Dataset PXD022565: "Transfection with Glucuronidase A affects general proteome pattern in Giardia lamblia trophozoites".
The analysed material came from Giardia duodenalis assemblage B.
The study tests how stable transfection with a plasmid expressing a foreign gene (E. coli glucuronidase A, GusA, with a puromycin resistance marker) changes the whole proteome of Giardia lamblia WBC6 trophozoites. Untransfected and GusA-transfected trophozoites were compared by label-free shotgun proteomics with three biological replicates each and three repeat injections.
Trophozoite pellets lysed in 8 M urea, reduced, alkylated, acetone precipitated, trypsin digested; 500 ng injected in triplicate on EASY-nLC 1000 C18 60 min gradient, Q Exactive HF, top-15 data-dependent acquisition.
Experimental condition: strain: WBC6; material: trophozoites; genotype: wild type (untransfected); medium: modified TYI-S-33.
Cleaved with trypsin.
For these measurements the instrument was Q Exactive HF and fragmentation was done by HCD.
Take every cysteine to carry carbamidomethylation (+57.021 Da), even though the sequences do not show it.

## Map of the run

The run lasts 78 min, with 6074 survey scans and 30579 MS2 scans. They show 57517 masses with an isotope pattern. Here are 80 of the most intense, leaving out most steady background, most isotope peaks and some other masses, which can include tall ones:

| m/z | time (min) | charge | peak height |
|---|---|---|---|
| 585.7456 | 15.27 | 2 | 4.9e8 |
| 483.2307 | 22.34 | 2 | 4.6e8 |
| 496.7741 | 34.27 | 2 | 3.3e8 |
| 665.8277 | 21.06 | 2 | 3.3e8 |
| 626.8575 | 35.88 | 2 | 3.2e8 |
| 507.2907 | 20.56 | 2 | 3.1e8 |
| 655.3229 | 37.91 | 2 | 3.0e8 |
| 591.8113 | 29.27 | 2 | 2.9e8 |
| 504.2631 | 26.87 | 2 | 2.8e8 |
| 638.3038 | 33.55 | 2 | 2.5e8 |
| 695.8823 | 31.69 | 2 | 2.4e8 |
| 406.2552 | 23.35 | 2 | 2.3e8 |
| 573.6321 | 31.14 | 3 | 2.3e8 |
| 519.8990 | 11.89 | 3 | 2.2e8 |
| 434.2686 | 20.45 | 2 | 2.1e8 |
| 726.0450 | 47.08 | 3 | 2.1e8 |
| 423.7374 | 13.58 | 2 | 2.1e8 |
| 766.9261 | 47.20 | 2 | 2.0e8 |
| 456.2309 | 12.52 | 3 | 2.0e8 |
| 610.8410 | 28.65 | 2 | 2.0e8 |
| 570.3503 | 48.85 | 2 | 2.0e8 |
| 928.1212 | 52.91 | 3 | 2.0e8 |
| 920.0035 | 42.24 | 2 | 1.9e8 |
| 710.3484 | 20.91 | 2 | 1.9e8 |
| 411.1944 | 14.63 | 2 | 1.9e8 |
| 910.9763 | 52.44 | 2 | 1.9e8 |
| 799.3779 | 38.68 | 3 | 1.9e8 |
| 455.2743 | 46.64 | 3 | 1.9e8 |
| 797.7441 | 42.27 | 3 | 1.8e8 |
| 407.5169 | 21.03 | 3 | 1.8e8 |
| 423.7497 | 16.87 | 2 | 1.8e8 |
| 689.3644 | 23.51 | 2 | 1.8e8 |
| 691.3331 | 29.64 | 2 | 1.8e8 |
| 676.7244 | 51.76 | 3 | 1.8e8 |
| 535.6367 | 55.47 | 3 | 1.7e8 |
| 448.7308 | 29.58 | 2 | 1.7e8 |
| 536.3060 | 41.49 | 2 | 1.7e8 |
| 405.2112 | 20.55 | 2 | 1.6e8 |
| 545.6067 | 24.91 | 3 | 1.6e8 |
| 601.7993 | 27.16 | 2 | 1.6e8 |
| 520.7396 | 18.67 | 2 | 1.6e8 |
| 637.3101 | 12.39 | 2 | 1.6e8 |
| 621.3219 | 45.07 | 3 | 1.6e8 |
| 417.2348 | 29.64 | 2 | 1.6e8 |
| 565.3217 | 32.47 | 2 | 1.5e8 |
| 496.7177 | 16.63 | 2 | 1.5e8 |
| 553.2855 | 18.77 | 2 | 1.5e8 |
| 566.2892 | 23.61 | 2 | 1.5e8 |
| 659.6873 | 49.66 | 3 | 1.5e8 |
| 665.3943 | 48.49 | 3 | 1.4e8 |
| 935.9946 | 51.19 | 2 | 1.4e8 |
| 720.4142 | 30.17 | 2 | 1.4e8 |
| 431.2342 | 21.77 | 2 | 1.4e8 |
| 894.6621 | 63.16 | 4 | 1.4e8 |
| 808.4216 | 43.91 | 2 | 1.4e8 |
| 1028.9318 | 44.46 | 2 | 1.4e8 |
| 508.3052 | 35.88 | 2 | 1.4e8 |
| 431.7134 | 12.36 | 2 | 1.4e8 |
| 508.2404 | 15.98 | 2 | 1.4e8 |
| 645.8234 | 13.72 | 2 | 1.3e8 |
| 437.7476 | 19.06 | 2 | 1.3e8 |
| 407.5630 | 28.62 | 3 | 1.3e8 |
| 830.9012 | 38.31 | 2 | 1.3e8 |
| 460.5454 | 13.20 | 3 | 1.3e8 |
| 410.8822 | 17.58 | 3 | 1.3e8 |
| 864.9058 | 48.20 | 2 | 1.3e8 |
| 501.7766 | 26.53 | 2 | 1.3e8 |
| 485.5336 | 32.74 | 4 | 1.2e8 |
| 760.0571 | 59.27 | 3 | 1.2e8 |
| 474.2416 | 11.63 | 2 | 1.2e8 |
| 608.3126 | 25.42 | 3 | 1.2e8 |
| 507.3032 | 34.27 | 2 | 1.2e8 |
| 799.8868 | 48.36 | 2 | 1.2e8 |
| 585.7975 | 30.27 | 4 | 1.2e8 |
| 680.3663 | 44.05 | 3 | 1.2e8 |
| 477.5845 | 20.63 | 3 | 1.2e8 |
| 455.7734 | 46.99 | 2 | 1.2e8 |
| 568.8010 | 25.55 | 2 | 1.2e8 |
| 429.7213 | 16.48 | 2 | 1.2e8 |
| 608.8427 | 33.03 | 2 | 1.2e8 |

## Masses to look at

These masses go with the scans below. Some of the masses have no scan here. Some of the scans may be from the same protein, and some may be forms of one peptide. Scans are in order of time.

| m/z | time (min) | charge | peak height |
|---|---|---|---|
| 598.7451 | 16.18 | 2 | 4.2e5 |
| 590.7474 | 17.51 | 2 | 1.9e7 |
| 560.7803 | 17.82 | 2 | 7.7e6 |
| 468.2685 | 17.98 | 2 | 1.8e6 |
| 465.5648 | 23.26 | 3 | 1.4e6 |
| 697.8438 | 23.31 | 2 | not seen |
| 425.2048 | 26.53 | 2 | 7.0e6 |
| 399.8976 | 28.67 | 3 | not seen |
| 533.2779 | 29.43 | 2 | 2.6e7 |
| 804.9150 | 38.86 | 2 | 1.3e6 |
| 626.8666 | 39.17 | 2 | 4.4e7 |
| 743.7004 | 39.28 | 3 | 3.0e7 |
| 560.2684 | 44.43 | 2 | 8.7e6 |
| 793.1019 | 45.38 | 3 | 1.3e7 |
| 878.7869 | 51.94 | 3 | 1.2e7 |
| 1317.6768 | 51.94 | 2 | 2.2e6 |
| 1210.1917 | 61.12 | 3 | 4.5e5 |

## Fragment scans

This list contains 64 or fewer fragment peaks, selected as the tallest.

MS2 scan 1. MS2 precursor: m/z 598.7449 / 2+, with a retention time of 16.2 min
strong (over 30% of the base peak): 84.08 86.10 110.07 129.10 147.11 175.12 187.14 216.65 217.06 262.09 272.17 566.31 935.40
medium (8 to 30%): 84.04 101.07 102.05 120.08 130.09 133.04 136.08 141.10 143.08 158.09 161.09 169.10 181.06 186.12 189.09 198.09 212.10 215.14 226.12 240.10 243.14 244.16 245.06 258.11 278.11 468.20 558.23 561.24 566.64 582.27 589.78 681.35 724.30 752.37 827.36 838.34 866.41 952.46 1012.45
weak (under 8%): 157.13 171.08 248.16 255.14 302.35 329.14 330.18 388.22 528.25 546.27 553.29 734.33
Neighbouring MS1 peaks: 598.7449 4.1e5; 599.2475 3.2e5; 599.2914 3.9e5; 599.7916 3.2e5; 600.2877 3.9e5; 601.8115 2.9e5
Peptide call: M(ox)NPNYCEPR (99%)
Protein: Small ribosomal subunit protein uS2 (QR46_2418, A0A132NU42)
Peak annotations:
84.04,imm. E-H2O
102.05,imm. E
133.04,imm. C(cam)
136.08,imm. Y
158.09,y1-NH3
175.12,y1
198.09,b2-CH4SO
245.06,b2-NH3
255.14,y2-NH3
262.09,b2
272.17,y2
468.20,y7²⁺
561.24,y4
724.30,y5
838.34,y6
935.40,y7

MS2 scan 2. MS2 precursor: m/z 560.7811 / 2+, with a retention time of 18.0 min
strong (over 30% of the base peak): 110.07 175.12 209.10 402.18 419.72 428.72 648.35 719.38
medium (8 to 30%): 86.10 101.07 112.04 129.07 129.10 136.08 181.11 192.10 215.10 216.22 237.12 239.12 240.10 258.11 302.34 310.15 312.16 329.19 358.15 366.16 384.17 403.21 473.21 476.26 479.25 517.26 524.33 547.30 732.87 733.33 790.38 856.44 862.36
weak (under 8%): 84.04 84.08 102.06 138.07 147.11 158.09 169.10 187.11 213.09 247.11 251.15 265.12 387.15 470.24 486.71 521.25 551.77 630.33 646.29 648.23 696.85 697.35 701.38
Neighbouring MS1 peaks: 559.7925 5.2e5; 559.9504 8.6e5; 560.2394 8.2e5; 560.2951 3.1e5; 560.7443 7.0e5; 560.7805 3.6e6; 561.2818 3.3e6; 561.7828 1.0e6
Peptide call: YTHATAFPGR (99%)
Protein: Small ribosomal subunit protein uS2 (QR46_2418, A0A132NU42)
Peak annotations:
110.07,imm. H
136.08,imm. Y
158.09,y1-NH3
175.12,y1
181.11,internal-HA-CO
209.10,internal-HA
237.12,a2
239.12,internal-TH
247.11,b2-H2O
265.12,b2
310.15,internal-THA
312.16,y3-NH3
329.19,y3
384.17,b3-H2O
402.18,b3
419.72,y8-H2O²⁺
428.72,y8²⁺
470.24,y9-H2O²⁺
473.21,b4
476.26,y4
479.25,y9²⁺
547.30,y5
551.77,parent-H2O²⁺
630.33,y6-H2O
648.35,y6
701.38,y7-H2O
719.38,y7
856.44,y8

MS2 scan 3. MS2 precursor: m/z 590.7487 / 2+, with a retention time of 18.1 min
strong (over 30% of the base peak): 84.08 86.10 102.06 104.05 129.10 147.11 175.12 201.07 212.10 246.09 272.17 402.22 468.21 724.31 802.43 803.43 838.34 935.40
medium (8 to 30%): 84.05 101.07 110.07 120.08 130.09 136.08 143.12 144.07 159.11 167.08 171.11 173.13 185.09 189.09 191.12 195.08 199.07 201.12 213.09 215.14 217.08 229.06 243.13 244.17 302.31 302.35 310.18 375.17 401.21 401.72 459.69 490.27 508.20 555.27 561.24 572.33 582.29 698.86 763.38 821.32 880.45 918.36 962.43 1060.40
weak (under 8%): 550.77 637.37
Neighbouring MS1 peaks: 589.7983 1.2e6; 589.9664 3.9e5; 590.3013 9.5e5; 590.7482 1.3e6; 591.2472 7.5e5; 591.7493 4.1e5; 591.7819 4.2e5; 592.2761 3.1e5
Compared with scan 1, the neutral mass is about 15.99 Da lighter. Shared peaks include that scan's y1, y2, y4, y5, y6, y7 and y7²⁺. Moved by the same mass: that scan's b2 to 246.09.
Peptide call: MNPNYCEPR (99%)
Protein: Small ribosomal subunit protein uS2 (QR46_2418, A0A132NU42)
Peak annotations:
84.05,imm. E-H2O
102.06,imm. E
104.05,imm. M
136.08,imm. Y
175.12,y1
229.06,b2-NH3
246.09,b2
272.17,y2
375.17,internal-PNY
401.21,y3
459.69,y7-NH3²⁺
468.21,y7²⁺
561.24,y4
724.31,y5
821.32,y6-NH3
838.34,y6
935.40,y7

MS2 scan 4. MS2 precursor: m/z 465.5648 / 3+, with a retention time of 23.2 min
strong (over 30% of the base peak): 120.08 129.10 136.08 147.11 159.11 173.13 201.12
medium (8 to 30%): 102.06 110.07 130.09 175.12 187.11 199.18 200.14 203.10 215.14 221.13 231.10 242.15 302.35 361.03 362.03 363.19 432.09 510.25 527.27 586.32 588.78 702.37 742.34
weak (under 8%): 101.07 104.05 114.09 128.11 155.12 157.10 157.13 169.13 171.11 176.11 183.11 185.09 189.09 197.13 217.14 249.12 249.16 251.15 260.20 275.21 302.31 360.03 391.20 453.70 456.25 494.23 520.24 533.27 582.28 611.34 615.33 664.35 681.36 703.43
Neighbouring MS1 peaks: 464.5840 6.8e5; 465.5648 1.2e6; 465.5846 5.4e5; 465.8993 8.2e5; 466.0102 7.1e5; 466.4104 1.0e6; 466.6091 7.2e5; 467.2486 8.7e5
Peptide call: SIESETHSYTLK (90%)
Peak annotations:
102.06,imm. E
110.07,imm. H
129.10,y1-H2O
130.09,y1-NH3
136.08,imm. Y
147.11,y1
173.13,a2
183.11,b2-H2O
201.12,b2
260.20,y2
533.27,y9²⁺
588.78,y10-H2O²⁺
611.34,y5

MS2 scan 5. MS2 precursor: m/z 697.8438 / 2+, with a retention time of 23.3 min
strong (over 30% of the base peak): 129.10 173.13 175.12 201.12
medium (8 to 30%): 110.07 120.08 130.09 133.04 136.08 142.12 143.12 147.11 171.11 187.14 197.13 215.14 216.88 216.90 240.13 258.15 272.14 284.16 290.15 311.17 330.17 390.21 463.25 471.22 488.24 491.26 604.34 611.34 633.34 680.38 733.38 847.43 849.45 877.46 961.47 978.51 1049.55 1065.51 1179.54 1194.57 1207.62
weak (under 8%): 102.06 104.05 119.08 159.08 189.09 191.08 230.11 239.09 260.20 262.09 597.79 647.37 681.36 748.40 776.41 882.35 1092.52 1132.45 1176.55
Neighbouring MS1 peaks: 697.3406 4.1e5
Same neutral mass as scan 4, at another charge and at about the same time. Shared peaks include scan 4's b2, y1, y2 and y5.
Peptide call: SIESETHSYTLK (99%)
Peak annotations:
102.06,imm. E
110.07,imm. H
129.10,y1-H2O
130.09,y1-NH3
136.08,imm. Y
147.11,y1
173.13,a2
201.12,b2
260.20,y2
330.17,b3
597.79,y10²⁺
611.34,y5
748.40,y6
849.45,y7
961.47,y8-NH3
1065.51,y9
1176.55,y10-H2O
1194.57,y10
Likely co-fragmented peptide: ITSMNNELTSQR [z=2] - y1 175.12, b2 215.14, y3 390.21, y4 491.26, y5 604.34, y6 733.38, y7 847.43, y9 1092.52, y10 1179.54

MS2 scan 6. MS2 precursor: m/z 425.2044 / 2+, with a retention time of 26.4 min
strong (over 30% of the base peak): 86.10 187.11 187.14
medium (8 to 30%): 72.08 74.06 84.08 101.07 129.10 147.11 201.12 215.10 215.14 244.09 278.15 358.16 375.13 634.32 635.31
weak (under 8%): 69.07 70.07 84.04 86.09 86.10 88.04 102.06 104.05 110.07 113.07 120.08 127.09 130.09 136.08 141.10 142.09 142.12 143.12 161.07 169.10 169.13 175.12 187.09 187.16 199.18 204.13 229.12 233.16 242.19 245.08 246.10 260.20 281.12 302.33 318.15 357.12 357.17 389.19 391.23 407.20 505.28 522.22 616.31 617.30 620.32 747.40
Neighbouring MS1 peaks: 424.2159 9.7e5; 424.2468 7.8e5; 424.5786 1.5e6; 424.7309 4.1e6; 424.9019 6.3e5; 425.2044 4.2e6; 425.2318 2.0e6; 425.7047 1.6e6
Peptide call: DVLDEMK (99%)
Peak annotations:
72.08,imm. V
84.04,imm. E-H2O
84.08,imm. K-NH3
86.10,imm. L/I
88.04,a1
102.06,imm. E
104.05,imm. M
129.10,y1-H2O
130.09,y1-NH3
147.11,y1
187.11,a2
201.12,internal-LD-CO
215.10,b2
229.12,internal-LD
245.08,internal-DE
278.15,y2
318.15,y5²⁺
358.16,internal-LDE
389.19,y3-H2O
407.20,y3
522.22,y4
617.30,y5-H2O
635.31,y5
Likely co-fragmented peptide: TIENMLK [z=2] - b2 215.14, y2 260.20, y3 391.23, y4 505.28, y5 634.32, y6 747.40

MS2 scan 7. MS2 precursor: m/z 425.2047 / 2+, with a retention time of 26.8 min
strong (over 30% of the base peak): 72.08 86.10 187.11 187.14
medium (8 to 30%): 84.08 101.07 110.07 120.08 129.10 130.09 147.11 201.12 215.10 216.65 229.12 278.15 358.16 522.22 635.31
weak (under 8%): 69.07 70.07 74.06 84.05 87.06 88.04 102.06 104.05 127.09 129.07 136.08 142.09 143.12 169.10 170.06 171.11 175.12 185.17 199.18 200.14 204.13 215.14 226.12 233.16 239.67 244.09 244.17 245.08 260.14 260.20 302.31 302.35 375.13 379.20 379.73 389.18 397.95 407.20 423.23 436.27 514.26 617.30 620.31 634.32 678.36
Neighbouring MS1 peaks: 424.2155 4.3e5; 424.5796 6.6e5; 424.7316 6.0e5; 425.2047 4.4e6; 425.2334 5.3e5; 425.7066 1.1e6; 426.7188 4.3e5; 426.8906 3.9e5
The same precursor as scan 6 and at about the same time. Recurring here: that scan's b2, y1, y2, y3, y4 and y5.
Peptide call: DVLDEMK (99%)
Peak annotations:
72.08,imm. V
84.05,imm. E-H2O
84.08,imm. K-NH3
86.10,imm. L/I
88.04,a1
102.06,imm. E
104.05,imm. M
129.10,y1-H2O
130.09,y1-NH3
147.11,y1
187.11,a2
201.12,internal-LD-CO
215.10,b2
229.12,internal-LD
245.08,internal-DE
260.14,y2-H2O
278.15,y2
358.16,internal-LDE
389.18,y3-H2O
407.20,y3
522.22,y4
617.30,y5-H2O
635.31,y5

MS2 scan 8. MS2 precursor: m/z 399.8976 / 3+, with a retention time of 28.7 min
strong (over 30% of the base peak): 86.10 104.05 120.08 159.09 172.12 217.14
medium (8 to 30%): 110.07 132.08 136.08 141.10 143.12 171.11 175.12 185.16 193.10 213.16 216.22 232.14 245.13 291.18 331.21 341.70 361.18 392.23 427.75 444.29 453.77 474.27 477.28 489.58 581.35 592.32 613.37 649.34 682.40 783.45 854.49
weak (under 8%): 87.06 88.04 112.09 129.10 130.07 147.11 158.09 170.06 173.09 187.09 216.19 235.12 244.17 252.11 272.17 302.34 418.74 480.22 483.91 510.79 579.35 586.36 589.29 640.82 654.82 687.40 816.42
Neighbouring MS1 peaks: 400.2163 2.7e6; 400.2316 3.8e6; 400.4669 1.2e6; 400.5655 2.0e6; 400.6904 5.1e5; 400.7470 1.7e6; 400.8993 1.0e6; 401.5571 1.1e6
Peptide call: MLVATTHLGVR (99%)
Protein: Small ribosomal subunit protein uS2 (QR46_2418, A0A132NU42)
Peak annotations:
86.10,imm. L/I
104.05,imm. M
110.07,imm. H
112.09,imm. R-NH3
143.12,internal-VA-CO
158.09,y1-NH3
171.11,internal-VA
173.09,internal-AT
175.12,y1
185.16,internal-LV-CO
213.16,internal-LV
217.14,a2
245.13,b2
291.18,y5²⁺
331.21,y3
341.70,y6²⁺
392.23,y7²⁺
418.74,y8-H2O²⁺
427.75,y8²⁺
444.29,y4
477.28,y9²⁺
581.35,y5
682.40,y6
783.45,y7
854.49,y8

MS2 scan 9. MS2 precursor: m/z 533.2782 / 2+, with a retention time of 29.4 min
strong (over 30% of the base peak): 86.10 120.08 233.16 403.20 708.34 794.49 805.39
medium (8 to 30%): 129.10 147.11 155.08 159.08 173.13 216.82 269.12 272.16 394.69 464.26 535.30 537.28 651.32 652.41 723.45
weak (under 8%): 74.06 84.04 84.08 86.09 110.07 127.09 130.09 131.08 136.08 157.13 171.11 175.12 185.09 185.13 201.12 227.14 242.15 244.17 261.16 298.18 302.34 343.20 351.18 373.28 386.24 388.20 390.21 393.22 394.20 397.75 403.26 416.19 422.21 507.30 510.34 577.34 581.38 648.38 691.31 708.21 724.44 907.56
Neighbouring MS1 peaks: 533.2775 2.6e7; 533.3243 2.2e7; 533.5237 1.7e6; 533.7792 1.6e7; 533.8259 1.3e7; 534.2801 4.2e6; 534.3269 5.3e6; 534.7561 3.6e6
Peptide call: FIPGNFTNR (99%)
Protein: Small ribosomal subunit protein uS2 (QR46_2418, A0A132NU42)
Peak annotations:
74.06,imm. T
86.10,imm. L/I
120.08,imm. F
127.09,internal-PG-CO
155.08,internal-PG
175.12,y1
233.16,a2
261.16,b2
269.12,internal-PGN
390.21,y3
394.20,y7-H2O²⁺
394.69,y7-NH3²⁺
403.20,y7²⁺
416.19,internal-PGNF
537.28,y4
651.32,y5
691.31,y6-NH3
708.34,y6
805.39,y7
Likely co-fragmented peptide: TGLAAAAHILK [z=2] - y1 147.11, b2 159.08, b3 272.16, b4 343.20, y3 373.28, y4 510.34, y5 581.38, y6 652.41, y7 723.45, y8 794.49

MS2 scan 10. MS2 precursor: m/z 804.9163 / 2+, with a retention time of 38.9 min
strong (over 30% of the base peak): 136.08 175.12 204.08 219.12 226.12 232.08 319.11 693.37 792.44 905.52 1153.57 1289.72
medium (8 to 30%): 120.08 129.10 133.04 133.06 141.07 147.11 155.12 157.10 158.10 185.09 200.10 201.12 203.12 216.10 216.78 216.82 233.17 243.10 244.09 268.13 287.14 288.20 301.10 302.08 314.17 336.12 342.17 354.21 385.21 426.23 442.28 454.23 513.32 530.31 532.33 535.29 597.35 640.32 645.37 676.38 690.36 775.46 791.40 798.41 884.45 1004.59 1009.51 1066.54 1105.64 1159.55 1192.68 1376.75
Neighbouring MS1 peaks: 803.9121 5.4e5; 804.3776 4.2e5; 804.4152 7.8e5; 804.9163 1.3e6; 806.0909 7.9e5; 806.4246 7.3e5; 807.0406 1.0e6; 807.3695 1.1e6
Peptide call: CASPSTVLVYNLQR with an M+1 precursor (99%)
Peak annotations:
133.04,a1
136.08,imm. Y
157.10,internal-SP-CO
175.12,y1
185.09,internal-SP
201.12,internal-TV
204.08,a2
232.08,b2
301.10,b3-H2O
319.11,b3
385.21,internal-PSTV
530.31,y4
645.37,y11²⁺
693.37,y5
792.44,y6
905.52,y7
1004.59,y8
1105.64,y9
1192.68,y10
1289.72,y11
1376.75,y12

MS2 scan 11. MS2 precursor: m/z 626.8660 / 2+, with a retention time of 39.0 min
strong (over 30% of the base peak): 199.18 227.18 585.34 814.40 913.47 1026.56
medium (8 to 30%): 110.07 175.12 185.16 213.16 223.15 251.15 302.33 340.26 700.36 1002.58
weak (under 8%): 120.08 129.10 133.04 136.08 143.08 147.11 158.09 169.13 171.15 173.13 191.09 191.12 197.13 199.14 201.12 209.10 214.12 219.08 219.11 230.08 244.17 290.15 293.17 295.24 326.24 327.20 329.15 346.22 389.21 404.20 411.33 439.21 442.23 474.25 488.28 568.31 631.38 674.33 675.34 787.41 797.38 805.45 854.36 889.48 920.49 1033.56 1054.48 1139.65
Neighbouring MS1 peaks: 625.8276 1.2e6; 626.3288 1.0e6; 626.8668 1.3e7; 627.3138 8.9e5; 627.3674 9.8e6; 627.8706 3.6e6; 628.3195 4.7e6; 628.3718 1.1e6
Peptide call: LLLVNDPVVDR (99%)
Protein: Small ribosomal subunit protein uS2 (QR46_2418, A0A132NU42)
Peak annotations:
158.09,y1-NH3
169.13,internal-PV-CO
171.15,internal-VV-CO
175.12,y1
185.16,internal-LV-CO
197.13,internal-PV
199.14,internal-VV
199.18,a2
213.16,internal-LV
214.12,internal-VN
227.18,b2
230.08,internal-ND
290.15,y2
293.17,y5²⁺
326.24,internal-LLV
327.20,internal-LVN
329.15,internal-VND
340.26,b3
389.21,y3
442.23,internal-LVND
488.28,y4
568.31,y5-NH3
585.34,y5
700.36,y6
797.38,y7-NH3
814.40,y7
913.47,y8
1026.56,y9

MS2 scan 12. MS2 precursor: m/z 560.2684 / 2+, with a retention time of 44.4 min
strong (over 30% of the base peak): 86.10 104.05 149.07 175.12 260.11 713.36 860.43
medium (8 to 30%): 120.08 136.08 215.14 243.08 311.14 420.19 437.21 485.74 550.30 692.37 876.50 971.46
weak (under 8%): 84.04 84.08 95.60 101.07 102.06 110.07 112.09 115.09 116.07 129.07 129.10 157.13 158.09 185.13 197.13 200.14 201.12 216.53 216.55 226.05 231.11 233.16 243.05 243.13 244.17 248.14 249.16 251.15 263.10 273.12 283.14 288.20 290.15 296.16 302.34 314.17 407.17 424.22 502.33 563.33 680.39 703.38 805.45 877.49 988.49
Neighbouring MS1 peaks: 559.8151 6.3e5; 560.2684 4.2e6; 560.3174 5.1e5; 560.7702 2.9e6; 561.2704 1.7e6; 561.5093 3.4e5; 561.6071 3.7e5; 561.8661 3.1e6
Peptide call: MQFYIFDR (99%)
Protein: Small ribosomal subunit protein uS2 (QR46_2418, A0A132NU42)
Peak annotations:
84.04,imm. Q-NH3
86.10,imm. L/I
101.07,imm. Q
104.05,imm. M
112.09,imm. R-NH3
120.08,imm. F
136.08,imm. Y
158.09,y1-NH3
175.12,y1
243.08,b2-NH3
260.11,b2
263.10,internal-FD
273.12,y2-NH3
283.14,internal-FY-CO
290.15,y2
311.14,internal-FY
407.17,b3
420.19,y3-NH3
424.22,internal-FYI
437.21,y3
485.74,y7-H2O²⁺
550.30,y4
713.36,y5
860.43,y6
971.46,y7-NH3
988.49,y7

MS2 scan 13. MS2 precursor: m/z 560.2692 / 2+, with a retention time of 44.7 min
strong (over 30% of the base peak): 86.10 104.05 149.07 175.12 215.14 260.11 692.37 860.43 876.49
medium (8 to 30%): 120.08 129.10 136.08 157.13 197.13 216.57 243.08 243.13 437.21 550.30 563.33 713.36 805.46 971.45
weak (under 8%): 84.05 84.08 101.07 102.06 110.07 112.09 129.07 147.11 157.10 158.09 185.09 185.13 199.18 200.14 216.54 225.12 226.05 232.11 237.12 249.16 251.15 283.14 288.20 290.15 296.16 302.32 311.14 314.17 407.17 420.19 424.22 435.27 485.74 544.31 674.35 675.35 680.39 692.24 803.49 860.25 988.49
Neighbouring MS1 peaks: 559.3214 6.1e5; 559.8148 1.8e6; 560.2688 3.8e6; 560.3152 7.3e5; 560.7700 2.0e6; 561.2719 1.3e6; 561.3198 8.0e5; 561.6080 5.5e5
Same precursor as scan 12 and at about the same time. The peaks in common include that scan's b3, y1, y2, y3, y4, y5, y6 and y7.
Peptide call: MQFYIFDR (99%)
Protein: Small ribosomal subunit protein uS2 (QR46_2418, A0A132NU42)
Peak annotations:
84.05,imm. Q-NH3
86.10,imm. L/I
101.07,imm. Q
104.05,imm. M
112.09,imm. R-NH3
120.08,imm. F
136.08,imm. Y
158.09,y1-NH3
175.12,y1
232.11,a2
243.08,b2-NH3
260.11,b2
283.14,internal-FY-CO
290.15,y2
311.14,internal-FY
407.17,b3
420.19,y3-NH3
424.22,internal-FYI
437.21,y3
485.74,y7-H2O²⁺
550.30,y4
713.36,y5
860.43,y6
971.45,y7-NH3
988.49,y7

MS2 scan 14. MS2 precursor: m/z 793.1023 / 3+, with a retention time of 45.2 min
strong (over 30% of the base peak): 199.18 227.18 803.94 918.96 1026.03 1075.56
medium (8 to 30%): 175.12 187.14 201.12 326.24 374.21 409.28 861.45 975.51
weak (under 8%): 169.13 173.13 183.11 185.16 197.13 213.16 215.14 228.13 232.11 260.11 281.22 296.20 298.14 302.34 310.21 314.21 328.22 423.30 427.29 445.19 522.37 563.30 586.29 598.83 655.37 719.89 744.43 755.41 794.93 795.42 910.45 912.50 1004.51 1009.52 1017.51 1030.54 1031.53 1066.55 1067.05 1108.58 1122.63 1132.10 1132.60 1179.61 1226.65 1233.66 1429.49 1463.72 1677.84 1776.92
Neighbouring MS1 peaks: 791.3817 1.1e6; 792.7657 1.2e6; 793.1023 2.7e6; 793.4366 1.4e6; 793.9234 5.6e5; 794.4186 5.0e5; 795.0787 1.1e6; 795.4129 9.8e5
Peptide call: ILVTIDDPAEIAVVANRPDAQR with an M+1 precursor (99%)
Protein: Small ribosomal subunit protein uS2 (QR46_2418, A0A132NU42)
Peak annotations:
173.13,internal-VT-CO
175.12,y1
183.11,internal-VT-H2O
185.16,internal-LV-CO
187.14,internal-TI-CO
197.13,internal-TI-H2O
199.18,a2
201.12,internal-VT
213.16,internal-LV
215.14,internal-TI
227.18,b2
296.20,internal-LVT-H2O
298.14,internal-PAE
314.21,internal-LVT
326.24,b3
374.21,y3
409.28,b4-H2O
427.29,b4
445.19,internal-TIDD
522.37,b5-H2O
586.29,y5
598.83,y11²⁺
655.37,y12²⁺
719.89,y13²⁺
755.41,y14²⁺
794.93,y15-H2O²⁺
795.42,y15-NH3²⁺
803.94,y15²⁺
861.45,y16²⁺
910.45,y8-NH3
918.96,y17²⁺
975.51,y18²⁺
1009.52,y9-NH3
1017.51,y19-NH3²⁺
1026.03,y19²⁺
1066.55,y20-H2O²⁺
1067.05,y20-NH3²⁺
1075.56,y20²⁺
1108.58,y10-NH3
1132.10,y21²⁺
1132.60,y21²⁺ 13C
1179.61,y11-NH3
1233.66,b12-H2O

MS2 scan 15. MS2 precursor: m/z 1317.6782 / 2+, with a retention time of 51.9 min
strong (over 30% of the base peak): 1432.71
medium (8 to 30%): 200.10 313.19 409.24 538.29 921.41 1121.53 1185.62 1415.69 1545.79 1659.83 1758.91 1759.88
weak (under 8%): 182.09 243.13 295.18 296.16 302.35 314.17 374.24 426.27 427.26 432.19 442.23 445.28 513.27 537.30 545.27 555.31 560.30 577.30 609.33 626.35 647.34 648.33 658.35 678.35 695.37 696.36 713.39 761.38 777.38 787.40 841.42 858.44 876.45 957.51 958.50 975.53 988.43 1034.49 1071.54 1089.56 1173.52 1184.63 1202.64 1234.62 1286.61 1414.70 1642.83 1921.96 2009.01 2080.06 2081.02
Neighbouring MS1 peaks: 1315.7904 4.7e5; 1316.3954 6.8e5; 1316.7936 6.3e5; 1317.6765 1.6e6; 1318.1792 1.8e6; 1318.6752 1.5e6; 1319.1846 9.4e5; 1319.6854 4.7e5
Peptide call: QAILEASYVNIPTISLCNSDANLK (99%)
Protein: Small ribosomal subunit protein uS2 (QR46_2418, A0A132NU42)
Peak annotations:
182.09,b2-H2O
200.10,b2
243.13,internal-LE
295.18,b3-H2O
296.16,b3-NH3
313.19,b3
314.17,internal-LEA
374.24,y3
409.24,b4-NH3
426.27,b4
427.26,internal-AILE
445.28,y4
537.30,b5-H2O
538.29,b5-NH3
555.31,b5
560.30,y5
609.33,b6-NH3
626.35,b6
647.34,y6
695.37,b7-H2O
696.36,b7-NH3
713.39,b7
761.38,y7
858.44,b8-H2O
876.45,b8
921.41,y8
957.51,b9-H2O
958.50,b9-NH3
975.53,b9
1034.49,y9
1071.54,b10-H2O
1089.56,b10
1121.53,y10
1184.63,b11-H2O
1185.62,b11-NH3
1202.64,b11
1234.62,y11
1414.70,y13-H2O
1415.69,y13-NH3
1432.71,y13
1545.79,y14
1642.83,y15-NH3
1659.83,y15
1758.91,y16
1921.96,y17
2009.01,y18
2080.06,y19

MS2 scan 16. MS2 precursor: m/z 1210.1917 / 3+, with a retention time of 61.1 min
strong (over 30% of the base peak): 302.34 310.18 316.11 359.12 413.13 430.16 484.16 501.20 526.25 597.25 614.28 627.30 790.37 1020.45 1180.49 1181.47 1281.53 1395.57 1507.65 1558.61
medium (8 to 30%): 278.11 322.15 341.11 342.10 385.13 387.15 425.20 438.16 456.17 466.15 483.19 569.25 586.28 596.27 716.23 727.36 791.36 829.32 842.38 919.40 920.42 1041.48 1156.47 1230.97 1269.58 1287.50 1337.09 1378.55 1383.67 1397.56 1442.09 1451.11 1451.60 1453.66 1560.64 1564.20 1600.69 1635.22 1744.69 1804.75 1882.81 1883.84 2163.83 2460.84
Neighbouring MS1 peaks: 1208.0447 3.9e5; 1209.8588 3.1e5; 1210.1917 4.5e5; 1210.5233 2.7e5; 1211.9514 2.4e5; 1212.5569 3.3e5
Peptide call: NDEAALIDLVIHCSSEDWYN(deam)TCTEYTTDYK with an M+1 precursor (70%); else NDEAALIDLVIHCSSEDWYNTCTEYTTDYK with an M+2 precursor (20%)
A deamidated peptide is hard to tell from a heavier isotope of the unmodified one.
Peak annotations, taking the likeliest candidate:
310.18,y2
316.11,internal-DEA
341.11,b3-H2O
342.10,b3-NH3
359.12,b3
387.15,internal-DEAA
413.13,b4-NH3
425.20,y3
430.16,b4
483.19,b5-H2O
484.16,b5-NH3
501.20,b5
526.25,y4
586.28,a6
596.27,b6-H2O
597.25,b6-NH3
614.28,b6
627.30,y5
727.36,b7
790.37,y6
842.38,b8
919.40,y7
1020.45,y8
1180.49,y9
1230.97,y19²⁺
1281.53,y10
1287.50,y20²⁺
1378.55,y11-H2O
1442.09,y23-H2O²⁺
1451.11,y23²⁺
1507.65,y24²⁺
1564.20,y25²⁺
1635.22,y27²⁺
2163.83,y17

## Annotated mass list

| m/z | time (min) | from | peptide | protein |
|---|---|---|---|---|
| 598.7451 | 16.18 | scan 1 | M(ox)NPNYCEPR | Small ribosomal subunit protein uS2 (A0A132NU42) |
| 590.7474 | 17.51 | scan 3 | MNPNYCEPR | Small ribosomal subunit protein uS2 (A0A132NU42) |
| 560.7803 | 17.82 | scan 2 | YTHATAFPGR | Small ribosomal subunit protein uS2 (A0A132NU42) |
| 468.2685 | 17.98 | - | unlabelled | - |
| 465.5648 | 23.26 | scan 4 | SIESETHSYTLK | - |
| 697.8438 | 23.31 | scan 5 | SIESETHSYTLK | - |
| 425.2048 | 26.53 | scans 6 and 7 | DVLDEMK | - |
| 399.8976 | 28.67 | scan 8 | MLVATTHLGVR | Small ribosomal subunit protein uS2 (A0A132NU42) |
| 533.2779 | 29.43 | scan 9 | FIPGNFTNR | Small ribosomal subunit protein uS2 (A0A132NU42) |
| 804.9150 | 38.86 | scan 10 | CASPSTVLVYNLQR with an M+1 precursor | - |
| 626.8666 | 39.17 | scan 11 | LLLVNDPVVDR | Small ribosomal subunit protein uS2 (A0A132NU42) |
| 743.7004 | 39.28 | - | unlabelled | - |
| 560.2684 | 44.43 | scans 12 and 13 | MQFYIFDR | Small ribosomal subunit protein uS2 (A0A132NU42) |
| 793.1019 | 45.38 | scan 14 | ILVTIDDPAEIAVVANRPDAQR with an M+1 precursor | Small ribosomal subunit protein uS2 (A0A132NU42) |
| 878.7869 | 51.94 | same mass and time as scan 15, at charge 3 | QAILEASYVNIPTISLCNSDANLK | Small ribosomal subunit protein uS2 (A0A132NU42) |
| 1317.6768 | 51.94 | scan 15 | QAILEASYVNIPTISLCNSDANLK | Small ribosomal subunit protein uS2 (A0A132NU42) |
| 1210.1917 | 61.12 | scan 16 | NDEAALIDLVIHCSSEDWYN(deam)TCTEYTTDYK with an M+1 precursor (uncertain) | - |

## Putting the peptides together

- Scans 1, 2, 3, 8, 9, 11, 12, 13, 14 and 15: 8 peptides of Small ribosomal subunit protein uS2 (QR46_2418, A0A132NU42). These scans cover residues 23-33, 39-46, 69-90 and 98-160 of its 244 residues.